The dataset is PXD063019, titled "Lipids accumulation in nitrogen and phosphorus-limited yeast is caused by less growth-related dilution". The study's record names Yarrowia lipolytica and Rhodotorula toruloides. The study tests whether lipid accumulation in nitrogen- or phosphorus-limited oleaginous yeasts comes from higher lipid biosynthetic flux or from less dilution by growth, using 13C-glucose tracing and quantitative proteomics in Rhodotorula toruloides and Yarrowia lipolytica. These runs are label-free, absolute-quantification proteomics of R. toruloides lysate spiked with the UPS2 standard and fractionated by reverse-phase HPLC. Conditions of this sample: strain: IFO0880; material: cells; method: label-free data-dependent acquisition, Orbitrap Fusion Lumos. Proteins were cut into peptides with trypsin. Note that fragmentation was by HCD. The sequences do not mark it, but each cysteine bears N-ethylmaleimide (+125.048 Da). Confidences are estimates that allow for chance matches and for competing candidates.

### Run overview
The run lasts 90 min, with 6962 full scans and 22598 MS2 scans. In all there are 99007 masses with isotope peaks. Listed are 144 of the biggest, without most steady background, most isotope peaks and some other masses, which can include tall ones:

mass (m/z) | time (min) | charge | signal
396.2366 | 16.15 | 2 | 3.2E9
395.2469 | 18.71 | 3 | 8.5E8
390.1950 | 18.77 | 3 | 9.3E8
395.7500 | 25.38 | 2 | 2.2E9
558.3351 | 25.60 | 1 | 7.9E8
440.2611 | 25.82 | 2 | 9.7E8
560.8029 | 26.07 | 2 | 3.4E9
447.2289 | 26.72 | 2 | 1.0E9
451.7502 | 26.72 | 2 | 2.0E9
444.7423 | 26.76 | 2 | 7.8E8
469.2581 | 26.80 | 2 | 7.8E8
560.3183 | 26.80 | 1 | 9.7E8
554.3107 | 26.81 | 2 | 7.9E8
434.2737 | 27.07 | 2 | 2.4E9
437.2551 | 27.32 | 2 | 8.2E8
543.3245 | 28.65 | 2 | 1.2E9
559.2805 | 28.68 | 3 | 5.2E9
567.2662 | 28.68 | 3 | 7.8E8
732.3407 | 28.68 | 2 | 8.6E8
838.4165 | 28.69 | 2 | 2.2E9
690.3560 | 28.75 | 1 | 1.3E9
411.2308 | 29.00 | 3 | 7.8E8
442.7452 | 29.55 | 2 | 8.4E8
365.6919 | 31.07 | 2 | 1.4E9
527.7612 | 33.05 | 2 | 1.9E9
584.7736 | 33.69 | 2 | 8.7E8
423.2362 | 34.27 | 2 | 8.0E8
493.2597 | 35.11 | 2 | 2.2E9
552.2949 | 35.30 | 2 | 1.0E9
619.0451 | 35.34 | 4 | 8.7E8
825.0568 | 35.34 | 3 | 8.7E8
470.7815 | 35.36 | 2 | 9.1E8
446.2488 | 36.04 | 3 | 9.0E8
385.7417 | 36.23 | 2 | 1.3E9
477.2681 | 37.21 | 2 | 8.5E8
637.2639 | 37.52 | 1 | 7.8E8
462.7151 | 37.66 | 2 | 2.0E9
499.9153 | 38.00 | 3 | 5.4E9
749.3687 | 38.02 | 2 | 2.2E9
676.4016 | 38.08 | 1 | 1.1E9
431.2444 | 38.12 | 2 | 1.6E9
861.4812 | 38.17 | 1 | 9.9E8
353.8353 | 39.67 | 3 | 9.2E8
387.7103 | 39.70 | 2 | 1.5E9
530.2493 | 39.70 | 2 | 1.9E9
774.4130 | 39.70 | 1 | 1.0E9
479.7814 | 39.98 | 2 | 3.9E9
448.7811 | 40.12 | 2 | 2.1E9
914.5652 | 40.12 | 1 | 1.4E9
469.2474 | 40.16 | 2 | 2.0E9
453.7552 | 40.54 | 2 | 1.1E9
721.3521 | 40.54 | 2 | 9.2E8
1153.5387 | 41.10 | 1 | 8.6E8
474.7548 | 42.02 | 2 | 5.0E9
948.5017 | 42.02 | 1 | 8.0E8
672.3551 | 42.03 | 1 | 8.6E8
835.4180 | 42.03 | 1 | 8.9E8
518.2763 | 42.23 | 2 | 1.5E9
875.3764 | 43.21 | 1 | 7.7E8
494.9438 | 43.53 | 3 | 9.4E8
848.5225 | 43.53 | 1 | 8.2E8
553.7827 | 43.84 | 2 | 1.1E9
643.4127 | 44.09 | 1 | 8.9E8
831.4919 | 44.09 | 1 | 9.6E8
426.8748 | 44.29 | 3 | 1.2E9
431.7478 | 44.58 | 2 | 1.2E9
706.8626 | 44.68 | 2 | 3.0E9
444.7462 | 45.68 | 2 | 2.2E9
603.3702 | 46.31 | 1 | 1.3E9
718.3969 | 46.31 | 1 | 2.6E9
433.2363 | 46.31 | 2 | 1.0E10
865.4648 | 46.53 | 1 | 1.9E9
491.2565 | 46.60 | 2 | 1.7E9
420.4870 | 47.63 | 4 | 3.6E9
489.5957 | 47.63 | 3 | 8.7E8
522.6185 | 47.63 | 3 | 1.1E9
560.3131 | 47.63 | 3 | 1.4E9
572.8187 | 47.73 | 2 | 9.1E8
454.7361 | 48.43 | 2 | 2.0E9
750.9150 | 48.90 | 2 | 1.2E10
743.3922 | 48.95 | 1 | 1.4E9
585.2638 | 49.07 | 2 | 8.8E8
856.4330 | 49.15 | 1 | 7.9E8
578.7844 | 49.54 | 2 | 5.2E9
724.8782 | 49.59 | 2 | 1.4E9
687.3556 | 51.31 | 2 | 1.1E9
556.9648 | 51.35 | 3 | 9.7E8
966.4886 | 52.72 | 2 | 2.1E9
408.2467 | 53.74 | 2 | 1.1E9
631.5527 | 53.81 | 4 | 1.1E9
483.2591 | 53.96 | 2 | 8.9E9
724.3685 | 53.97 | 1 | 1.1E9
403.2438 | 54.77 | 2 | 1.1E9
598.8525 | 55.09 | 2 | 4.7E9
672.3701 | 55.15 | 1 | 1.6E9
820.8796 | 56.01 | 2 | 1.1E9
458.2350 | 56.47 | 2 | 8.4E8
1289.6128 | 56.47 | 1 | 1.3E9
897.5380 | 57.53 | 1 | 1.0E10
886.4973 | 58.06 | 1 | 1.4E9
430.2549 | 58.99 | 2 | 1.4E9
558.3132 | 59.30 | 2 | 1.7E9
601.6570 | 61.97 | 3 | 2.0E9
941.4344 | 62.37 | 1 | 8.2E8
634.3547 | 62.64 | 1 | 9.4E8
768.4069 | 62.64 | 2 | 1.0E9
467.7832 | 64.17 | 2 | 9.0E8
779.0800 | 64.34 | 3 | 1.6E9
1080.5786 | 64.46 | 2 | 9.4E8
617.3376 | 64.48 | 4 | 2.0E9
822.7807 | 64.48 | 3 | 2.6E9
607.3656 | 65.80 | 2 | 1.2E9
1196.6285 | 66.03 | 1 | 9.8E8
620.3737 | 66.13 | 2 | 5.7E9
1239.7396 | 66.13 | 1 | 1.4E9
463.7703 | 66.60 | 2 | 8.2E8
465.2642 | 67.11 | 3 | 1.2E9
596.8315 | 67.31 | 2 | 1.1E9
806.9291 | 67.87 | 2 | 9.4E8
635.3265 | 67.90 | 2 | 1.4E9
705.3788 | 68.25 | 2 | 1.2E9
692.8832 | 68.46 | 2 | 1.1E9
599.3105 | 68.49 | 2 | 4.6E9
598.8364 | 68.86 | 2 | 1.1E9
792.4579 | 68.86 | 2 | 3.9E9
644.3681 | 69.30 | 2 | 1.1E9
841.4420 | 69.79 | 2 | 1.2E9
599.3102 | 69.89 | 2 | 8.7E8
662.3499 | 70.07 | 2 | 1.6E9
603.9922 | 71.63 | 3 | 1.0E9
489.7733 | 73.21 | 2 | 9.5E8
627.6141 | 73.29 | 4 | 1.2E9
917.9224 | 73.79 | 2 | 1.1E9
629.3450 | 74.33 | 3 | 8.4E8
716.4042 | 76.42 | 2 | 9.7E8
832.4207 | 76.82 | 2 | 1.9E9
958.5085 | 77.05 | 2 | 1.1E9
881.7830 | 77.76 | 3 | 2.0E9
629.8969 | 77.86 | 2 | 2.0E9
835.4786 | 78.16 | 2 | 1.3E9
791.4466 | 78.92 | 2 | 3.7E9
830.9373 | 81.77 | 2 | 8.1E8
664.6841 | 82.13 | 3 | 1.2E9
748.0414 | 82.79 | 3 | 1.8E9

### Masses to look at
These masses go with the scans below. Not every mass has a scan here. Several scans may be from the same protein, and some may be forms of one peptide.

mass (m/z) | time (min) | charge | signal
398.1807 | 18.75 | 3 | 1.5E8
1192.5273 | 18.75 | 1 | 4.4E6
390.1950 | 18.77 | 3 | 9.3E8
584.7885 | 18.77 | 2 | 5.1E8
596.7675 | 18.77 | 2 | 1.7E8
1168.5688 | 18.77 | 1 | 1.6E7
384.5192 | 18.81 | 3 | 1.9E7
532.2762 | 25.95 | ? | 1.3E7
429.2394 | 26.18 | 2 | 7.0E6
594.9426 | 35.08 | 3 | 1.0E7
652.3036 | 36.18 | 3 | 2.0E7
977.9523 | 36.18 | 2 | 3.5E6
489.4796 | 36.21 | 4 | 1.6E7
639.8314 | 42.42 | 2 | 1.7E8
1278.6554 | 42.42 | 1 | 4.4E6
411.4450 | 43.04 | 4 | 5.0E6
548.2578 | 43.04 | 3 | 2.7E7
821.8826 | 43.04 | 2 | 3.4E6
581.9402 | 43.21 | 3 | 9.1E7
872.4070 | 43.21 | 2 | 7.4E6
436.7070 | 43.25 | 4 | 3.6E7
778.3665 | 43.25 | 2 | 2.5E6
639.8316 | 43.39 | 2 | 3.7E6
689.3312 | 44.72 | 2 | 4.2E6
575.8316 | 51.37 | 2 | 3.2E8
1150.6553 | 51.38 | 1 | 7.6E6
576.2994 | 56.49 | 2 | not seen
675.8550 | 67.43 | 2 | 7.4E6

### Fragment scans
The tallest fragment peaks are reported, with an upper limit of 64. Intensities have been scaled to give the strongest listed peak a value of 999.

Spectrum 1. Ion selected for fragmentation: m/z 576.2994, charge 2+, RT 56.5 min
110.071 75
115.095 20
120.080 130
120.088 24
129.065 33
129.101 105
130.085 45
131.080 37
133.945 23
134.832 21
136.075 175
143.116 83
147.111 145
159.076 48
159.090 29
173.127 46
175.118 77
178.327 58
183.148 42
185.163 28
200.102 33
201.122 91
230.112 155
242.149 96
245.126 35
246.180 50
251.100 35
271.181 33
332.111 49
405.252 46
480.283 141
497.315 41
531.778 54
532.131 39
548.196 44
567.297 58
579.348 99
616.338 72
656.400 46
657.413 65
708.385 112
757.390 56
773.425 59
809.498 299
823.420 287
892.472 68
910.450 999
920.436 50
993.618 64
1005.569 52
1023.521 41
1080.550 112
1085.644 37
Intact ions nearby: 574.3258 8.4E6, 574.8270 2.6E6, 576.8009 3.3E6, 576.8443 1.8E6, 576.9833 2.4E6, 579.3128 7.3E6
Peak annotations: {"y1 +K": 147.111, "y2 +V": 246.180, "y4 +SF": 480.283, "y5 +V": 579.348, "y6 +Q[Deamidated]": 708.385, "y7 +D": 823.420, "y8 +S": 910.450, "y9 +L": 1023.521, "y10 +G": 1080.550, "b2 +AG": 129.065, "b3 +L": 242.149, "y1-H2O": 129.101, "y1-NH3": 130.085, "y10-H2O²⁺": 531.778, "precursor-H2O²⁺": 567.297, "internal LS-CO": 173.127, "internal LS": 201.122, "immonium F": 120.080}
Candidates, best first:
1. AGLSDQ[Deamidated]VSFVK 0.99

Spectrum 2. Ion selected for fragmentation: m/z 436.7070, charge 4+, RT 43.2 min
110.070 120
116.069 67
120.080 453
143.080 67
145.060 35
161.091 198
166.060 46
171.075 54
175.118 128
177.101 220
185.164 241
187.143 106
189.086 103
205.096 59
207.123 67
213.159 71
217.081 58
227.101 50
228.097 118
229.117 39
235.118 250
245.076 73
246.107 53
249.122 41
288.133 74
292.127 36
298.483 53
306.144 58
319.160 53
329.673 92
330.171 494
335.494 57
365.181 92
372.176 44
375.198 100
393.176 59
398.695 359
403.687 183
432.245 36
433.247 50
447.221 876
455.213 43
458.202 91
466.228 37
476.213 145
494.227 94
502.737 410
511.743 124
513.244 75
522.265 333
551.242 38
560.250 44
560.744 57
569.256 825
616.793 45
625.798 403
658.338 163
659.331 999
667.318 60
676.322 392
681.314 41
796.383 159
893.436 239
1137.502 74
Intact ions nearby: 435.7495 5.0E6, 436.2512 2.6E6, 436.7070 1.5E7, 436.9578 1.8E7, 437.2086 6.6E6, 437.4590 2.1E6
Peak annotations: {"y1 +R": 175.118, "y3 +AE": 375.198, "y4 +F": 522.265, "y5 +H": 659.331, "y6 +H": 796.383, "y6²⁺": 398.695, "y7 +P": 893.436, "y7²⁺": 447.221, "y7³⁺": 298.483, "y8²⁺ +E": 511.743, "y9 +D": 1137.502, "y9²⁺": 569.256, "y10²⁺ +L": 625.798, "y11²⁺ +T": 676.322, "b2 +TS": 189.086, "b3 +G": 246.107, "b4 +F": 393.176, "b5 +T": 494.227, "y8-H2O²⁺": 502.737, "y9-H2O²⁺": 560.250, "y9-NH3²⁺": 560.744, "y10-H2O²⁺": 616.793, "y11-H2O²⁺": 667.318, "b2-H2O": 171.075, "b3-H2O": 228.097, "b5-H2O": 476.213, "a2": 161.091, "a4": 365.181, "a5": 466.228, "internal SG": 145.060, "internal GF-CO": 177.101, "internal GF": 205.096, "internal PH-CO": 207.123, "internal DE-CO": 217.081, "internal EP": 227.101, "internal LD": 229.117, "internal PH": 235.118, "internal DE": 245.076, "internal FT": 249.122, "internal GFT-H2O": 288.133, "internal SGF": 292.127, "internal GFT": 306.144, "internal PHH": 372.176, "internal LDEP": 455.213, "immonium H": 110.070, "immonium F": 120.080}
Candidates, best first:
1. TSGFTLDEPHHFAER 0.99

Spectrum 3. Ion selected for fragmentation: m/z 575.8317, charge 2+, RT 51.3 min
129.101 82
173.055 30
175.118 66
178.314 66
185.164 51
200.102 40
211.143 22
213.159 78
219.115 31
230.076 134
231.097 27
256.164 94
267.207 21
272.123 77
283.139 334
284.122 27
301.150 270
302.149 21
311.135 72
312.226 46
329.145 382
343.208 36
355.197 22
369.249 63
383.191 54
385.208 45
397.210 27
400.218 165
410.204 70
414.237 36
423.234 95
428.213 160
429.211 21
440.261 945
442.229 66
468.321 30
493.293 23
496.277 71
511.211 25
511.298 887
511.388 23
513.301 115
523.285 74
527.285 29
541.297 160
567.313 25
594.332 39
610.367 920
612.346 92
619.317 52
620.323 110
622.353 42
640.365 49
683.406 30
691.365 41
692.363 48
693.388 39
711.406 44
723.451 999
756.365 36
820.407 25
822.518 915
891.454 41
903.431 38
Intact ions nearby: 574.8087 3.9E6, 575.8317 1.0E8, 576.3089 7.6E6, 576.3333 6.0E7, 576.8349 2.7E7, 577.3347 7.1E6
Peak annotations: {"y1 +R": 175.118, "y3 +PA": 343.208, "y4 +P": 440.261, "y5 +A": 511.298, "y6 +V": 610.367, "y7 +L": 723.451, "y8 +V": 822.518, "b2 +GD": 173.055, "b3 +G": 230.076, "b4 +V": 329.145, "b5 +V": 428.213, "b6 +L": 541.297, "b7 +V": 640.365, "b8 +A": 711.406, "y4-NH3": 423.234, "b4-H2O": 311.135, "b5-H2O": 410.204, "b6-H2O": 523.285, "b7-H2O": 622.353, "b8-H2O": 693.388, "a4": 301.150, "a5": 400.218, "a6": 513.301, "a8": 683.406, "precursor-NH3²⁺": 567.313, "internal VL-CO": 185.164, "internal VL": 213.159, "internal GVV": 256.164, "internal DGV": 272.123, "internal VVL": 312.226, "internal GVVL": 369.249}
Candidates, best first:
1. GDGVVLVAPPAR 0.99

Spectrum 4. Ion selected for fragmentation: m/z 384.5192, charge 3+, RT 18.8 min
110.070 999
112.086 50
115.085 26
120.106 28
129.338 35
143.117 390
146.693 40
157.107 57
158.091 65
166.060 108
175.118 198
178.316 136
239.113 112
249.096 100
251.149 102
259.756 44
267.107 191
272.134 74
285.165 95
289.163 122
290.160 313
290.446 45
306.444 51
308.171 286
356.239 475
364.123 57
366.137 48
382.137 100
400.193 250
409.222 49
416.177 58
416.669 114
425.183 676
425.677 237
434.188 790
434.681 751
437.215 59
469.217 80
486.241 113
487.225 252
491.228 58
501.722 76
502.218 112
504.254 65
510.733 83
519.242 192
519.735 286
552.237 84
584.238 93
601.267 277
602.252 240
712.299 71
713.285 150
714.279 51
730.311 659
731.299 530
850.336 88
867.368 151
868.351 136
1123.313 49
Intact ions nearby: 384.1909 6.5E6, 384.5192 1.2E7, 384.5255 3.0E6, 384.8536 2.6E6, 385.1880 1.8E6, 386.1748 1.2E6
Peak annotations: {"y1 +R": 175.118, "y2 +N": 289.163, "y3 +Q[Ammonia-loss]": 400.193, "y4 +S": 487.225, "y5 +D": 602.252, "y6 +E": 731.299, "y7 +H": 868.351, "y7²⁺": 434.681, "y8²⁺ +I": 491.228, "y9²⁺ +G": 519.735, "y1-H2O": 157.107, "y1-NH3": 158.091, "y2-NH3": 272.134, "y4-H2O": 469.217, "y5-H2O": 584.238, "y6-H2O": 713.285, "y6-NH3": 714.279, "y7-H2O": 850.336, "y7-H2O²⁺": 425.677, "y9-H2O²⁺": 510.733, "a2": 143.117, "internal HE-CO": 239.113, "internal HE-H2O": 249.096, "internal IH": 251.149, "internal HE": 267.107, "internal GIH": 308.171, "internal HED-H2O": 364.123, "internal HED": 382.137, "internal GIHE": 437.215, "immonium H": 110.070, "immonium R-NH3": 112.086}
Candidates, best first:
1. LGIHEDSQ[Ammonia-loss]NR 0.65
2. another sequence or form 0.35

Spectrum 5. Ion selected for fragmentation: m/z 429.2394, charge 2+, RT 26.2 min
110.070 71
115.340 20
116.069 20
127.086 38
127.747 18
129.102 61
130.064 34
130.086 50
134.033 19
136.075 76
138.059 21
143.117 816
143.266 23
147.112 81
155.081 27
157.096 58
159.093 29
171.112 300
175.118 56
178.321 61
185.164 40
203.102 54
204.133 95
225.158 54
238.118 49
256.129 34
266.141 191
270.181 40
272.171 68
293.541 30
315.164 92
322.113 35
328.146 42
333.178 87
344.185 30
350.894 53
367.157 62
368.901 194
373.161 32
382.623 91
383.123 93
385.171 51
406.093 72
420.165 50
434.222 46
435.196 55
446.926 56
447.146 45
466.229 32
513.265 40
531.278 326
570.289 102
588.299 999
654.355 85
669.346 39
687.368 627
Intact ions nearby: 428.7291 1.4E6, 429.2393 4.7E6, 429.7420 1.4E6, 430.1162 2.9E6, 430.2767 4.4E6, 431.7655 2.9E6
Peak annotations: {"y1 +K": 147.112, "y2 +G": 204.133, "y3 +E": 333.178, "y4 +T": 434.222, "y5 +P": 531.278, "y5²⁺": 266.141, "y6 +G": 588.299, "y7 +V": 687.368, "y7²⁺": 344.185, "b2 +GL": 171.112, "b3 +V": 270.181, "b7": 654.355, "y1-H2O": 129.102, "y1-NH3": 130.086, "y3-H2O": 315.164, "y5-H2O": 513.265, "y6-H2O": 570.289, "y7-H2O": 669.346, "a2": 143.117, "internal GP-CO": 127.086, "internal GP": 155.081, "internal VG": 157.096, "internal GPT-H2O": 238.118, "internal GPT": 256.129, "internal GPTE": 385.171}
Candidates, best first:
1. GLVGPTEGK 0.99

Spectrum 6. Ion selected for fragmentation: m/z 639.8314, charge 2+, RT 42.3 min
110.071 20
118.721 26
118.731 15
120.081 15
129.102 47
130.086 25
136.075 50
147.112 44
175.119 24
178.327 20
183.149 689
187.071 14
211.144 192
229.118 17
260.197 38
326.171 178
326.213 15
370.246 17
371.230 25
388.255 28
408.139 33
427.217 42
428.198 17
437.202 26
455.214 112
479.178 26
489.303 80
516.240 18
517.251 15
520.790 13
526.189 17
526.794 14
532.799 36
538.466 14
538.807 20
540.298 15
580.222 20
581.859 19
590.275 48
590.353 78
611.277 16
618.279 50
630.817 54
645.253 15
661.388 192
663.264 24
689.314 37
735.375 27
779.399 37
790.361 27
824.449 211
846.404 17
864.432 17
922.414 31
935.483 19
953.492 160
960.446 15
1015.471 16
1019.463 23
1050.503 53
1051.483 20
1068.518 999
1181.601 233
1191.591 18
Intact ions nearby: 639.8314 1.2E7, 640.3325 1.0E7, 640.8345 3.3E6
Peak annotations: {"y1 +K": 147.112, "y2 +L": 260.197, "y3 +Q": 388.255, "y4 +T": 489.303, "y5 +T": 590.353, "y6 +A": 661.388, "y7 +Y": 824.449, "y8 +E": 953.492, "y9 +D": 1068.518, "y10 +I": 1181.601, "b2 +PI": 211.144, "b3 +D": 326.171, "b4 +E": 455.214, "b5 +Y": 618.279, "b6 +A": 689.314, "b7 +T": 790.361, "b9 +TQ": 1019.463, "y1-H2O": 129.102, "y1-NH3": 130.086, "y3-H2O": 370.246, "y3-NH3": 371.230, "y8-H2O": 935.483, "y9-H2O": 1050.503, "y9-NH3": 1051.483, "b4-H2O": 437.202, "a2": 183.149, "a4": 427.217, "internal ID": 229.118, "internal DEY": 408.139, "internal DEYA": 479.178, "immonium Y": 136.075}
Candidates, best first:
1. PIDEYATTQLK 0.99

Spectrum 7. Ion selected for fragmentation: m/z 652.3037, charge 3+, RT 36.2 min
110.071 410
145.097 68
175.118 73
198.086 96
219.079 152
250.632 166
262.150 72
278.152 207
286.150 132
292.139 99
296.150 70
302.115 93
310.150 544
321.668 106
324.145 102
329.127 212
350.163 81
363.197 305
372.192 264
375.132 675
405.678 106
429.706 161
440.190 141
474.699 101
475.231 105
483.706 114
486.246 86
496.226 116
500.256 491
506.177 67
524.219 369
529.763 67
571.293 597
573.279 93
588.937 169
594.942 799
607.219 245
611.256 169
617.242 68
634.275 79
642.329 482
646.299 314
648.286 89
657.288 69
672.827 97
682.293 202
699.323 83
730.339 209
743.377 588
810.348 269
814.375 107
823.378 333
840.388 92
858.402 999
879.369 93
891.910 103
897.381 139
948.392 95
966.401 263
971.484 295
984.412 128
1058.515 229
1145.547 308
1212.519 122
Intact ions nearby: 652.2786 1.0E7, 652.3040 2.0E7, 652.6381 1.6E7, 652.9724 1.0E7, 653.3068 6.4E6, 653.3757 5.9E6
Peak annotations: {"y1 +R": 175.118, "y2 +S": 262.150, "y3 +T": 363.197, "y4 +H": 500.256, "y4²⁺": 250.632, "y5 +A": 571.293, "y5²⁺": 286.150, "y6 +A": 642.329, "y6²⁺": 321.668, "y7 +T": 743.377, "y7²⁺": 372.192, "y8 +D": 858.402, "y8²⁺": 429.706, "y9 +L": 971.484, "y9²⁺": 486.246, "y10 +S": 1058.515, "y10²⁺": 529.763, "y11 +S": 1145.547, "y11²⁺": 573.279, "y13²⁺ +AQ": 672.827, "y14²⁺ +D": 730.339, "y15²⁺ +W": 823.378, "y16²⁺ +H": 891.910, "y16³⁺": 594.942, "b3 +TAH": 310.150, "b4 +W": 496.226, "b5 +D": 611.256, "b6 +A": 682.293, "b7 +Q": 810.348, "b7²⁺": 405.678, "b8 +S": 897.381, "b9 +S": 984.412, "b11 +LD": 1212.519, "b12²⁺ +T": 657.288, "y8-H2O": 840.388, "y15-H2O²⁺": 814.375, "b3-H2O": 292.139, "b8-H2O": 879.369, "b8-H2O²⁺": 440.190, "b9-H2O": 966.401, "b9-H2O²⁺": 483.706, "b12-H2O²⁺": 648.286, "a2": 145.097, "precursor-H2O³⁺": 646.299, "internal HW-CO": 296.150, "internal WD": 302.115, "internal HW": 324.145, "immonium H": 110.071}
Candidates, best first:
1. TAHWDAQSSLDTAAHTSR 0.99

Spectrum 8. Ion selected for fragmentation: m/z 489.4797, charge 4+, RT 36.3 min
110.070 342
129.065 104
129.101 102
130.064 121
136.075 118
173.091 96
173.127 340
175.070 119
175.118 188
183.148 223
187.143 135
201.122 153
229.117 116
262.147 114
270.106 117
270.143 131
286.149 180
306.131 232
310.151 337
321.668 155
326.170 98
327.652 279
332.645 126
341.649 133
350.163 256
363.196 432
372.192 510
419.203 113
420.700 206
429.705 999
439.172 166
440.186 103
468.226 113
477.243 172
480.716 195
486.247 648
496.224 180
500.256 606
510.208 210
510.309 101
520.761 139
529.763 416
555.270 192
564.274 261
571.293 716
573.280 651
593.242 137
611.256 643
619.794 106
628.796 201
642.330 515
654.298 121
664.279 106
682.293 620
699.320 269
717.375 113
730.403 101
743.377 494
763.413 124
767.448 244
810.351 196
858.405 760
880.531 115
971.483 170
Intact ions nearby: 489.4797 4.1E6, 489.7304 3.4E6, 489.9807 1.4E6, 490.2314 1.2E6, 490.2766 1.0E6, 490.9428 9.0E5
The same neutral mass as scan 7, in a different charge state and at about the same time. Recurring here: that scan's y7, y7²⁺, y8, y8²⁺, y9, y9²⁺, y10²⁺ and y11²⁺.
Peak annotations: {"y1 +R": 175.118, "y2 +S": 262.147, "y3 +T": 363.196, "y4 +H": 500.256, "y5 +A": 571.293, "y5²⁺": 286.149, "y6 +A": 642.330, "y6²⁺": 321.668, "y7 +T": 743.377, "y7²⁺": 372.192, "y8 +D": 858.405, "y8²⁺": 429.705, "y9 +L": 971.483, "y9²⁺": 486.247, "y10²⁺ +S": 529.763, "y11²⁺ +S": 573.280, "b2 +TA": 173.091, "b3 +H": 310.151, "b4 +W": 496.224, "b5 +D": 611.256, "b5²⁺": 306.131, "b6 +A": 682.293, "b6²⁺": 341.649, "b7 +Q": 810.351, "y8-H2O²⁺": 420.700, "y9-H2O²⁺": 477.243, "y10-H2O²⁺": 520.761, "y11-H2O²⁺": 564.274, "y12-NH3²⁺": 628.796, "b5-H2O": 593.242, "b6-H2O": 664.279, "b6-H2O²⁺": 332.645, "b8-H2O²⁺": 440.186, "a6": 654.298, "internal SL-CO": 173.127, "internal SS": 175.070, "internal SL": 201.122, "internal LD": 229.117, "internal HWD": 439.172, "internal AHWD": 510.208, "immonium H": 110.070}
Candidates, best first:
1. TAHWDAQSSLDTAAHTSR 0.99

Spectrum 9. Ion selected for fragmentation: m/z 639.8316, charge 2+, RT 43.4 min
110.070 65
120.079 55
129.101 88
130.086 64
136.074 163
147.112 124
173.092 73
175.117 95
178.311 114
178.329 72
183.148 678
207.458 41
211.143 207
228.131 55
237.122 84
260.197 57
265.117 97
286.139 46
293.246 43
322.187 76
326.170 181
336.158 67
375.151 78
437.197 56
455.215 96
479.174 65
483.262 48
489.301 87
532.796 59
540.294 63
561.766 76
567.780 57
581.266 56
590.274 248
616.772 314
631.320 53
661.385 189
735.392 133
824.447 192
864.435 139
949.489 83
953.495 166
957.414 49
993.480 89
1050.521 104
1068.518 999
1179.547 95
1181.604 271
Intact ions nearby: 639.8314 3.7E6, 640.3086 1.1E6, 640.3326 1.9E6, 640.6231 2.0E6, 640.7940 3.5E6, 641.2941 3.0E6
Same precursor as scan 6. Recurring here: that scan's y1, y2, y4, y6, y7, y8, y9 and y10.
Peak annotations: {"y1 +K": 147.112, "y2 +L": 260.197, "y4 +TQ": 489.301, "y6 +AT": 661.385, "y7 +Y": 824.447, "y8 +E": 953.495, "y9 +D": 1068.518, "y10 +I": 1181.604, "b2 +PI": 211.143, "b3 +D": 326.170, "b4 +E": 455.215, "y1-H2O": 129.101, "y1-NH3": 130.086, "y6-H2O²⁺": 322.187, "y9-H2O": 1050.521, "b4-H2O": 437.197, "a2": 183.148, "precursor-NH3²⁺": 631.320, "internal AT": 173.092, "internal DEYA": 479.174, "immonium Y": 136.074}
Candidates, best first:
1. PIDEYATTQLK 0.99

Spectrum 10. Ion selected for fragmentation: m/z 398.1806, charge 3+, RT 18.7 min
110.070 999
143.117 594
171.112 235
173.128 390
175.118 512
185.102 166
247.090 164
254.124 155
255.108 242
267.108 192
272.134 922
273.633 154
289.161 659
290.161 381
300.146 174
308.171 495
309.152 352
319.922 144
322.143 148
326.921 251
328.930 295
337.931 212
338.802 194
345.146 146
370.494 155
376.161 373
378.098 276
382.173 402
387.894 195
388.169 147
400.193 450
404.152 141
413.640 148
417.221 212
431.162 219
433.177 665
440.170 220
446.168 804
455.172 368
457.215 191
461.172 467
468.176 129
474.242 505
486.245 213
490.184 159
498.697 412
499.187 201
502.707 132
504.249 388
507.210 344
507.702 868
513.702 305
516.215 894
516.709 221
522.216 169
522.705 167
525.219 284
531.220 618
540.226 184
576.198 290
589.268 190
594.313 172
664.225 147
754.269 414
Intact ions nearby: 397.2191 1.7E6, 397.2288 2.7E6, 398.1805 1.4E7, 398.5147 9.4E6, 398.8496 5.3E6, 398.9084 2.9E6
Peak annotations: {"y1 +R": 175.118, "y2 +N": 289.161, "y3 +Q": 417.221, "y4 +S": 504.249, "y7²⁺ +HE[Cation:Al]D": 455.172, "y9²⁺ +GI": 540.226, "b2 +LG": 171.112, "b6²⁺": 345.146, "y2-NH3": 272.134, "y3-NH3": 400.193, "y4-H2O": 486.245, "y6-H2O": 754.269, "y7-H2O²⁺": 446.168, "y8-H2O²⁺": 502.707, "y9-H2O²⁺": 531.220, "a2": 143.117, "internal GIH": 308.171, "internal IHE[Cation:Al]": 404.152, "internal GIHE[Cation:Al]": 461.172, "immonium H": 110.070}
Candidates, best first:
1. LGIHEDSQNR with an aluminium ion in place of three protons (+23.958 Da) (unlocalised) 0.90

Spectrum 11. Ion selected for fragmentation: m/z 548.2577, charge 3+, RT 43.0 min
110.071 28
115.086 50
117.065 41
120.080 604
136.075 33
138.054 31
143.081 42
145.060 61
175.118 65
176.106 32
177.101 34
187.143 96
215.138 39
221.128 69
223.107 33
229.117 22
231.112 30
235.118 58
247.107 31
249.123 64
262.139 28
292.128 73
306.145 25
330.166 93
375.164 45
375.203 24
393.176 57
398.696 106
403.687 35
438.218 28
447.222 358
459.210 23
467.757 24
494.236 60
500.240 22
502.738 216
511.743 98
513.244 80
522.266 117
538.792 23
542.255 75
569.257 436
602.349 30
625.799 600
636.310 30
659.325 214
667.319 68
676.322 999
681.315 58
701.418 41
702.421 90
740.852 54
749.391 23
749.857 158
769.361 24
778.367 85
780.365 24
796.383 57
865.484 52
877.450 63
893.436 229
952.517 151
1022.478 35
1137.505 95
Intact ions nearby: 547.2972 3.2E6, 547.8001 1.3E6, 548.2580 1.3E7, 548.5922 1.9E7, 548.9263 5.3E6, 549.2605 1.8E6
Compared with scan 2, this peptide measures about 101.05 Da lighter. Shared peaks include that scan's y6²⁺, y7, y7²⁺, y8²⁺, y9, y9²⁺, y10²⁺ and y11²⁺. Shifted by that mass: that scan's b3 to 145.060 (b2 here), b4 to 292.128 (b3 here), b5 to 393.176 (b4 here).
Peak annotations: {"y1 +R": 175.118, "y4 +FAE": 522.266, "y5 +H": 659.325, "y5²⁺": 330.166, "y6 +H": 796.383, "y6²⁺": 398.696, "y7 +P": 893.436, "y7²⁺": 447.222, "y8 +E": 1022.478, "y8²⁺": 511.743, "y9 +D": 1137.505, "y9²⁺": 569.257, "y10²⁺ +L": 625.799, "y11²⁺ +T": 676.322, "y12²⁺ +F": 749.857, "y12³⁺": 500.240, "y13²⁺ +G": 778.367, "b2 +SG": 145.060, "b3 +F": 292.128, "b4 +T": 393.176, "y7-H2O²⁺": 438.218, "y8-H2O²⁺": 502.738, "y11-H2O²⁺": 667.319, "y12-H2O²⁺": 740.852, "y13-H2O²⁺": 769.361, "b4-H2O": 375.164, "a2": 117.065, "precursor-H2O³⁺": 542.255, "internal TL-CO": 187.143, "internal TL": 215.138, "internal FT-CO": 221.128, "internal LD": 229.117, "internal FT-H2O": 231.112, "internal PH": 235.118, "internal FT": 249.123, "internal GFT": 306.145, "internal TLDE": 459.210, "immonium H": 110.071, "immonium F": 120.080}
Candidates, best first:
1. SGFTLDEPHHFAER 0.99

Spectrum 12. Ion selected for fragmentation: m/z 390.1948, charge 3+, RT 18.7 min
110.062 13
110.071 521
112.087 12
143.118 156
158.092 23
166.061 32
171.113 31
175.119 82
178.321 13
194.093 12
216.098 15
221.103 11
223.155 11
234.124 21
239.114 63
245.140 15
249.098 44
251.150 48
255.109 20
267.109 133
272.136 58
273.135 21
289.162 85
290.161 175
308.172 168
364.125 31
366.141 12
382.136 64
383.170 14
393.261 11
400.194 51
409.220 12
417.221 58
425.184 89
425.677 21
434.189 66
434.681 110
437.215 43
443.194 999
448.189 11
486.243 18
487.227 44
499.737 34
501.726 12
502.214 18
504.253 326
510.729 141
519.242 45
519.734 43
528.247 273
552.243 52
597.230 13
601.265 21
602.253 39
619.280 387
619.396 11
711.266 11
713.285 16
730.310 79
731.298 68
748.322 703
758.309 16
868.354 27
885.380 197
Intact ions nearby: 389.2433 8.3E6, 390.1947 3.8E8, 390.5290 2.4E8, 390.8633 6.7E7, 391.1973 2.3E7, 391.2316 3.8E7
Relative to scan 10, this peptide measures about 23.96 Da lighter. Shared peaks include that scan's b2, y1, y2, y3 and y4. Shifted by that mass, divided by the ion's charge: scan 10's y7²⁺ to 443.194, y9²⁺ to 528.247.
Peak annotations: {"y1 +R": 175.119, "y2 +N": 289.162, "y3 +Q": 417.221, "y4 +S": 504.253, "y5 +D": 619.280, "y6 +E": 748.322, "y7 +H": 885.380, "y7²⁺": 443.194, "y8²⁺ +I": 499.737, "y9²⁺ +G": 528.247, "b2 +LG": 171.113, "y1-NH3": 158.092, "y2-NH3": 272.136, "y3-NH3": 400.194, "y4-H2O": 486.243, "y4-NH3": 487.227, "y5-H2O": 601.265, "y5-NH3": 602.253, "y6-H2O": 730.310, "y6-NH3": 731.298, "y7-NH3": 868.354, "y7-H2O²⁺": 434.189, "y7-NH3²⁺": 434.681, "y9-H2O²⁺": 519.242, "y9-NH3²⁺": 519.734, "a2": 143.118, "internal SQ": 216.098, "internal IH-CO": 223.155, "internal HE-CO": 239.114, "internal HE-H2O": 249.098, "internal IH": 251.150, "internal HE": 267.109, "internal GIH": 308.172, "internal HED-H2O": 364.125, "internal HED": 382.136, "internal GIHE": 437.215, "immonium H": 110.071, "immonium R-NH3": 112.087}
Candidates, best first:
1. LGIHEDSQNR 0.99

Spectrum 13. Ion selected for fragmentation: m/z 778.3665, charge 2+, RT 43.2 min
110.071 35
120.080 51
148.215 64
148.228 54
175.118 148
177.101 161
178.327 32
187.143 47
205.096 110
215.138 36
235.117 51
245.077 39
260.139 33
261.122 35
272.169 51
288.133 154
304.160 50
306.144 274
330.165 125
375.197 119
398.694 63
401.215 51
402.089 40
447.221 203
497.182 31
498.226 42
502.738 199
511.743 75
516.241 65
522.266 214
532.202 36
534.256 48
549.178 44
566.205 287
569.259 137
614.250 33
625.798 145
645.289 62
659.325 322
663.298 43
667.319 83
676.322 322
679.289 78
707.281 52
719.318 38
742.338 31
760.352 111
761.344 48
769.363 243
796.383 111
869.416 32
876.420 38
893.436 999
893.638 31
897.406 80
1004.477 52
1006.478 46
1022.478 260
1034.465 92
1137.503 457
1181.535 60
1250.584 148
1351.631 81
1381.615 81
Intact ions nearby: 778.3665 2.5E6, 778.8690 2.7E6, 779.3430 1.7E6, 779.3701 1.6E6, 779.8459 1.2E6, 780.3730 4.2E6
Compared with scan 11, this peptide measures about 87.03 Da lighter. The peaks in common include scan 11's y7, y7²⁺, y8, y8²⁺, y9, y9²⁺, y10²⁺ and y11²⁺. Moved by the same mass: scan 11's b3 to 205.096 (b2 here), b4 to 306.144 (b3 here).
Peak annotations: {"y1 +R": 175.118, "y2 +E": 304.160, "y3 +A": 375.197, "y4 +F": 522.266, "y5 +H": 659.325, "y6 +H": 796.383, "y6²⁺": 398.694, "y7 +P": 893.436, "y7²⁺": 447.221, "y8 +E": 1022.478, "y8²⁺": 511.743, "y9 +D": 1137.503, "y9²⁺": 569.259, "y10 +L": 1250.584, "y10²⁺": 625.798, "y11 +T": 1351.631, "y11²⁺": 676.322, "b2 +GF": 205.096, "b3 +T": 306.144, "b5 +LD": 534.256, "b6 +E": 663.298, "b7 +P": 760.352, "b8 +H": 897.406, "b9 +H": 1034.465, "b10 +F": 1181.535, "b12 +AE": 1381.615, "y8-H2O": 1004.477, "y8-H2O²⁺": 502.738, "y11-H2O²⁺": 667.319, "b3-H2O": 288.133, "b4-H2O": 401.215, "b5-H2O": 516.241, "b6-H2O": 645.289, "b7-H2O": 742.338, "a2": 177.101, "a8": 869.416, "a9": 1006.478, "precursor-H2O²⁺": 769.363, "internal TL-CO": 187.143, "internal TL": 215.138, "internal PH": 235.117, "internal DE": 245.077, "internal TLD": 330.165, "immonium H": 110.071, "immonium F": 120.080}
Candidates, best first:
1. GFTLDEPHHFAER 0.99

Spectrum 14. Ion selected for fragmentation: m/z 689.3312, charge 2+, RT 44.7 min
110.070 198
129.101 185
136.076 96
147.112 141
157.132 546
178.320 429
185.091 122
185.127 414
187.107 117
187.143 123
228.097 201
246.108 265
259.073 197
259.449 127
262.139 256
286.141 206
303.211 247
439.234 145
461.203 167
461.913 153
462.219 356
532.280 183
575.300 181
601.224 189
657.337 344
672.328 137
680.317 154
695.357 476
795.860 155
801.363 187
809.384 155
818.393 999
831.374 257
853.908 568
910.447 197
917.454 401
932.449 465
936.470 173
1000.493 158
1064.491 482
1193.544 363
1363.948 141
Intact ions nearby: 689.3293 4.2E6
Peak annotations: {"y1 +K": 147.112, "y2 +D": 262.139, "y4 +AE": 462.219, "y5 +I": 575.300, "y7 +QD": 818.393, "y8 +V": 917.454, "y9 +M[Oxidation]": 1064.491, "y10 +E": 1193.544, "b2 +AL": 185.127, "b4 +EM[Oxidation]": 461.203, "y1-H2O": 129.101, "y6-H2O": 672.328, "y7-NH3": 801.363, "y9-CH4SO": 1000.493, "a2": 157.132, "precursor-H2O²⁺": 680.317}
Candidates, best first:
1. ALEM[Oxidation]VQDIAEDK 0.99

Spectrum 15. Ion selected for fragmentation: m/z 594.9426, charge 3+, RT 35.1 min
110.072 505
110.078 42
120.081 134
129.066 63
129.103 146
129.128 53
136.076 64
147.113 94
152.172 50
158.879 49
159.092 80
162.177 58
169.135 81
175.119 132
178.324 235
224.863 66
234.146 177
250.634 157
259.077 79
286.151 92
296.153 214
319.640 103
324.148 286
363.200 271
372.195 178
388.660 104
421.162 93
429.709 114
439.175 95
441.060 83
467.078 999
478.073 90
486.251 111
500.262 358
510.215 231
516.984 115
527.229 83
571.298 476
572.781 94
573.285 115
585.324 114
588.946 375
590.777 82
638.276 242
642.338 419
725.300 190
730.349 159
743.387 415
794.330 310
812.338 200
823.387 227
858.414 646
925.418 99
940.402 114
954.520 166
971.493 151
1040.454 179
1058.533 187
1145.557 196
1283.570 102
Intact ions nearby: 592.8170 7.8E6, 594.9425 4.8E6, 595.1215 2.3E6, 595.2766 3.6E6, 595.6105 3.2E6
Compared with scan 7, this peptide measures about 172.08 Da lighter. Shared peaks include scan 7's y8²⁺, y9, y9²⁺, y10, y11, y11²⁺, y14²⁺ and y15²⁺. Shifted by that mass, divided by the ion's charge: that scan's b4 to 324.148 (b2 here), b5 to 439.175 (b3 here), b6 to 510.215 (b4 here), b7 to 638.276 (b5 here), b7²⁺ to 319.640 (b5²⁺ here).
Peak annotations: {"y1 +R": 175.119, "y3 +TS": 363.200, "y4 +H": 500.262, "y4²⁺": 250.634, "y5 +A": 571.298, "y5²⁺": 286.151, "y6 +A": 642.338, "y7 +T": 743.387, "y7²⁺": 372.195, "y8 +D": 858.414, "y8²⁺": 429.709, "y9 +L": 971.493, "y9²⁺": 486.251, "y10 +S": 1058.533, "y11 +S": 1145.557, "y11²⁺": 573.285, "y14²⁺ +DAQ": 730.349, "y15²⁺ +W": 823.387, "b2 +HW": 324.148, "b3 +D": 439.175, "b4 +A": 510.215, "b5 +Q": 638.276, "b5²⁺": 319.640, "b6 +S": 725.300, "b7 +S": 812.338, "b8 +L": 925.418, "b9 +D": 1040.454, "b12 +TAA": 1283.570, "b3-H2O": 421.162, "b7-H2O": 794.330, "a2": 296.153, "precursor-H2O³⁺": 588.946, "immonium H": 110.072, "immonium W": 159.092}
Candidates, best first:
1. HWDAQSSLDTAAHTSR 0.99

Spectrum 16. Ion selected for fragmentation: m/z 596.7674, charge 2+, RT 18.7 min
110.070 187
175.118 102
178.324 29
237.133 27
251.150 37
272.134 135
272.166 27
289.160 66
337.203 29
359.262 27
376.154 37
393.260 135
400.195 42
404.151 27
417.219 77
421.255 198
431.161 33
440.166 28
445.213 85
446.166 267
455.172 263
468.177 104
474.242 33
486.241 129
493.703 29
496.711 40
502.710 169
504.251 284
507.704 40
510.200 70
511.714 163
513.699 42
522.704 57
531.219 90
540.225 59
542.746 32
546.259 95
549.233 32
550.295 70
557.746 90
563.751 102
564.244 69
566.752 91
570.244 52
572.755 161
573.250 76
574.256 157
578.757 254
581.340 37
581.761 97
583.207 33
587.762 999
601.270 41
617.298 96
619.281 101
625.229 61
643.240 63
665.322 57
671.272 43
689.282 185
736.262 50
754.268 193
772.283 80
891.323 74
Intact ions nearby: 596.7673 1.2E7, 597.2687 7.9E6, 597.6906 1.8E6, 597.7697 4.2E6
Same neutral mass as scan 10, at another charge and at about the same time. The peaks in common include scan 10's y1, y2, y3, y4, y7²⁺ and y9²⁺.
Peak annotations: {"y1 +R": 175.118, "y2 +N": 289.160, "y3 +Q": 417.219, "y4 +S": 504.251, "y5 +D": 619.281, "y6 +E[Cation:Al]": 772.283, "y7²⁺ +H": 455.172, "y8²⁺ +I": 511.714, "y9²⁺ +G": 540.225, "b4": 421.255, "b5 +E[Cation:Al]": 574.256, "b6 +D": 689.282, "y2-NH3": 272.134, "y3-NH3": 400.195, "y4-H2O": 486.241, "y5-H2O": 601.270, "y6-H2O": 754.268, "y7-H2O": 891.323, "y7-H2O²⁺": 446.166, "y8-H2O²⁺": 502.710, "y9-H2O²⁺": 531.219, "b6-H2O": 671.272, "a4": 393.260, "a5": 546.259, "precursor-H2O²⁺": 587.762, "internal IH": 251.150, "internal IHE[Cation:Al]": 404.151, "immonium H": 110.070}
Candidates, best first:
1. LGIHEDSQNR plus an aluminium ion in place of three protons (+23.958 Da), site not determined 0.90

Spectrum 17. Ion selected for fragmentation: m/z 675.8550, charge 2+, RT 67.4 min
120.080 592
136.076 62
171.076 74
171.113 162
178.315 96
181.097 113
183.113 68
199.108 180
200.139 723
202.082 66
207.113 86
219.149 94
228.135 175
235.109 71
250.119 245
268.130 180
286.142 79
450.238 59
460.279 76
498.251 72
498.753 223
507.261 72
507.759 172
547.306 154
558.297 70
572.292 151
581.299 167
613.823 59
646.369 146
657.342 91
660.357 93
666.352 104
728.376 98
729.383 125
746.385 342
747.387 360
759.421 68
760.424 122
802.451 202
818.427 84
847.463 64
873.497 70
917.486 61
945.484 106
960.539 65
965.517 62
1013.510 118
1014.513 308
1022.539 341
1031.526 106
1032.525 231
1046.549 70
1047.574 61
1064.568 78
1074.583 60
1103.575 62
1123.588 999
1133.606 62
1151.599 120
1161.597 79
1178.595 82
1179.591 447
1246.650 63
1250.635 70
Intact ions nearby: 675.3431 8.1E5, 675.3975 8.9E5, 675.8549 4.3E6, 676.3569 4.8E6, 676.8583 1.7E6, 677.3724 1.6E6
Peak annotations: {"y4": 460.279, "y7 +GVW": 802.451, "y8 +Y": 965.517, "y9 +G": 1022.539, "y10 +T": 1123.588, "b2 +NI": 228.135, "a2": 200.139, "immonium Y": 136.076}
Candidates, best first:
1. NITGYGVWALEK 0.85
2. another sequence or form 0.15

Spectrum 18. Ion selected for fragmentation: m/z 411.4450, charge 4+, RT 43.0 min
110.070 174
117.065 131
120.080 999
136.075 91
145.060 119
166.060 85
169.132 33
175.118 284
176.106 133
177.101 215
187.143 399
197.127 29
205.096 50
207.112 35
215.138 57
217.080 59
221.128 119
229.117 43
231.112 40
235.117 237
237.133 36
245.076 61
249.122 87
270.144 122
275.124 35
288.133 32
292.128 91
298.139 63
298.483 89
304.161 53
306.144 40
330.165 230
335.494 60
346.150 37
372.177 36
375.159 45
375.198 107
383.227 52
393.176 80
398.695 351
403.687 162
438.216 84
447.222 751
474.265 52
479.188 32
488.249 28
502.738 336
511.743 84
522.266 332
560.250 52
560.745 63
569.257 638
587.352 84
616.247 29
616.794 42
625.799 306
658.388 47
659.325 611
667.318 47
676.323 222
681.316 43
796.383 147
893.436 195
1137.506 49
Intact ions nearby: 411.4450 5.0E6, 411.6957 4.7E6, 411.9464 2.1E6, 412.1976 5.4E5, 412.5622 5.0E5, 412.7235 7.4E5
Same neutral mass as scan 11, in a different charge state and at about the same time. Recurring here: that scan's y6²⁺, y7, y7²⁺, y8²⁺, y9, y9²⁺, y10²⁺ and y11²⁺.
Peak annotations: {"y1 +R": 175.118, "y2 +E": 304.161, "y3 +A": 375.198, "y4 +F": 522.266, "y5 +H": 659.325, "y5²⁺": 330.165, "y6 +H": 796.383, "y6²⁺": 398.695, "y7 +P": 893.436, "y7²⁺": 447.222, "y7³⁺": 298.483, "y8²⁺ +E": 511.743, "y9 +D": 1137.506, "y9²⁺": 569.257, "y10²⁺ +L": 625.799, "y11²⁺ +T": 676.323, "b2 +SG": 145.060, "b3 +F": 292.128, "b4 +T": 393.176, "y7-H2O²⁺": 438.216, "y8-H2O²⁺": 502.738, "y9-H2O²⁺": 560.250, "y9-NH3²⁺": 560.745, "y10-H2O²⁺": 616.794, "y11-H2O²⁺": 667.318, "b5-H2O": 488.249, "a2": 117.065, "internal GF-CO": 177.101, "internal TL-CO": 187.143, "internal TL-H2O": 197.127, "internal GF": 205.096, "internal TL": 215.138, "internal DE-CO": 217.080, "internal FT-CO": 221.128, "internal LD": 229.117, "internal FT-H2O": 231.112, "internal PH": 235.117, "internal DE": 245.076, "internal FT": 249.122, "internal HH": 275.124, "internal GFT-H2O": 288.133, "internal GFT": 306.144, "internal PHH": 372.177, "internal DEPH": 479.188, "immonium H": 110.070, "immonium F": 120.080}
Candidates, best first:
1. SGFTLDEPHHFAER 0.99

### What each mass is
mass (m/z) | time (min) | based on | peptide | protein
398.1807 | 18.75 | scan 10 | LGIHEDSQNR, carrying an aluminium ion in place of three protons (+23.958 Da) at an undetermined site | Hsp90 protein-domain containing protein (A0A2S9ZWY4)
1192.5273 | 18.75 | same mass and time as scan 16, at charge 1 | LGIHEDSQNR plus an aluminium ion in place of three protons (+23.958 Da), site not determined | Hsp90 protein-domain containing protein (A0A2S9ZWY4)
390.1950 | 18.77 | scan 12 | LGIHEDSQNR | Hsp90 protein-domain containing protein (A0A2S9ZWY4)
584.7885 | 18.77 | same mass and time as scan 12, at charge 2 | LGIHEDSQNR | Hsp90 protein-domain containing protein (A0A2S9ZWY4)
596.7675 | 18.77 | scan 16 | LGIHEDSQNR, carrying an aluminium ion in place of three protons (+23.958 Da) at an undetermined site | Hsp90 protein-domain containing protein (A0A2S9ZWY4)
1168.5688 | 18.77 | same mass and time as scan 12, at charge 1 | LGIHEDSQNR | Hsp90 protein-domain containing protein (A0A2S9ZWY4)
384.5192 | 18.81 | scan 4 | LGIHEDSQ[Ammonia-loss]NR (uncertain) | Hsp90 protein-domain containing protein (A0A2S9ZWY4), if the peptide is right
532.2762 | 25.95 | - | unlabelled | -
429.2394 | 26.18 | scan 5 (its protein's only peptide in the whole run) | GLVGPTEGK | Mitochondrion protein (A0A511KA00) (rests on one peptide)
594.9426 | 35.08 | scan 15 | HWDAQSSLDTAAHTSR | BY PROTMAP: gi|472585002|gb|EMS22577.1| sterol 24-C-methyltransferase [Rhodosporidium toruloides NP11] gi|647400861|emb|CDR46685.1| RHTO0S13e00188g1_1 [Rhodosporidium toruloides] (A0A0K3C8B6)
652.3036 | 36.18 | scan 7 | TAHWDAQSSLDTAAHTSR | BY PROTMAP: gi|472585002|gb|EMS22577.1| sterol 24-C-methyltransferase [Rhodosporidium toruloides NP11] gi|647400861|emb|CDR46685.1| RHTO0S13e00188g1_1 [Rhodosporidium toruloides] (A0A0K3C8B6)
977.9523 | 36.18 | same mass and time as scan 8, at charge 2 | TAHWDAQSSLDTAAHTSR | BY PROTMAP: gi|472585002|gb|EMS22577.1| sterol 24-C-methyltransferase [Rhodosporidium toruloides NP11] gi|647400861|emb|CDR46685.1| RHTO0S13e00188g1_1 [Rhodosporidium toruloides] (A0A0K3C8B6)
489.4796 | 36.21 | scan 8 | TAHWDAQSSLDTAAHTSR | BY PROTMAP: gi|472585002|gb|EMS22577.1| sterol 24-C-methyltransferase [Rhodosporidium toruloides NP11] gi|647400861|emb|CDR46685.1| RHTO0S13e00188g1_1 [Rhodosporidium toruloides] (A0A0K3C8B6)
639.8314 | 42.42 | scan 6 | PIDEYATTQLK | Hsp90 protein-domain containing protein (A0A2S9ZWY4)
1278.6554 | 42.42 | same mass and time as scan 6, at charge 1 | PIDEYATTQLK | Hsp90 protein-domain containing protein (A0A2S9ZWY4)
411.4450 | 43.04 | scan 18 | SGFTLDEPHHFAER | Hsp90 protein-domain containing protein (A0A2S9ZWY4)
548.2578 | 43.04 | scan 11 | SGFTLDEPHHFAER | Hsp90 protein-domain containing protein (A0A2S9ZWY4)
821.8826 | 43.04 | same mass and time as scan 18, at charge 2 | SGFTLDEPHHFAER | Hsp90 protein-domain containing protein (A0A2S9ZWY4)
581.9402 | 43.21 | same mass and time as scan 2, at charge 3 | TSGFTLDEPHHFAER | Hsp90 protein-domain containing protein (A0A2S9ZWY4)
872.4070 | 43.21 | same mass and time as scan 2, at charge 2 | TSGFTLDEPHHFAER | Hsp90 protein-domain containing protein (A0A2S9ZWY4)
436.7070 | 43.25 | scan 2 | TSGFTLDEPHHFAER | Hsp90 protein-domain containing protein (A0A2S9ZWY4)
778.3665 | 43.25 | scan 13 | GFTLDEPHHFAER | Hsp90 protein-domain containing protein (A0A2S9ZWY4)
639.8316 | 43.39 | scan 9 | PIDEYATTQLK | Hsp90 protein-domain containing protein (A0A2S9ZWY4)
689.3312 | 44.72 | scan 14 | ALEM[Oxidation]VQDIAEDK | Hsp90 protein-domain containing protein (A0A2S9ZWY4)
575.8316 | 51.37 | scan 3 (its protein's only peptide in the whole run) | GDGVVLVAPPAR | LSM3 (rests on one peptide)
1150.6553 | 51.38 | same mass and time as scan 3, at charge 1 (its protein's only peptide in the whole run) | GDGVVLVAPPAR | LSM3 (rests on one peptide)
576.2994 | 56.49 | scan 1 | AGLSDQ[Deamidated]VSFVK | BY PROTMAP: gi|472585002|gb|EMS22577.1| sterol 24-C-methyltransferase [Rhodosporidium toruloides NP11] gi|647400861|emb|CDR46685.1| RHTO0S13e00188g1_1 [Rhodosporidium toruloides] (A0A0K3C8B6)
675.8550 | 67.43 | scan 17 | NITGYGVWALEK | BY PROTMAP: gi|472585002|gb|EMS22577.1| sterol 24-C-methyltransferase [Rhodosporidium toruloides NP11] gi|647400861|emb|CDR46685.1| RHTO0S13e00188g1_1 [Rhodosporidium toruloides] (A0A0K3C8B6)

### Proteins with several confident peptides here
- Scans 1, 7, 8, 15 and 17: 4 peptides of BY PROTMAP: gi|472585002|gb|EMS22577.1| sterol 24-C-methyltransferase [Rhodosporidium toruloides NP11] gi|647400861|emb|CDR46685.1| RHTO0S13e00188g1_1 [Rhodosporidium toruloides] (FGENESH: predicted gene_3.271, A0A0K3C8B6). These scans cover residues 29-46, 150-160 and 302-313 of its 358 residues.
- Scans 2, 6, 9, 10, 11, 12, 13, 14, 16 and 18: 6 peptides of Hsp90 protein-domain containing protein (AAT19DRAFT_11492, A0A2S9ZWY4). These scans cover residues 487-498, 514-523, 591-601 and 740-754 of its 797 residues. Scan 4 may belong here too.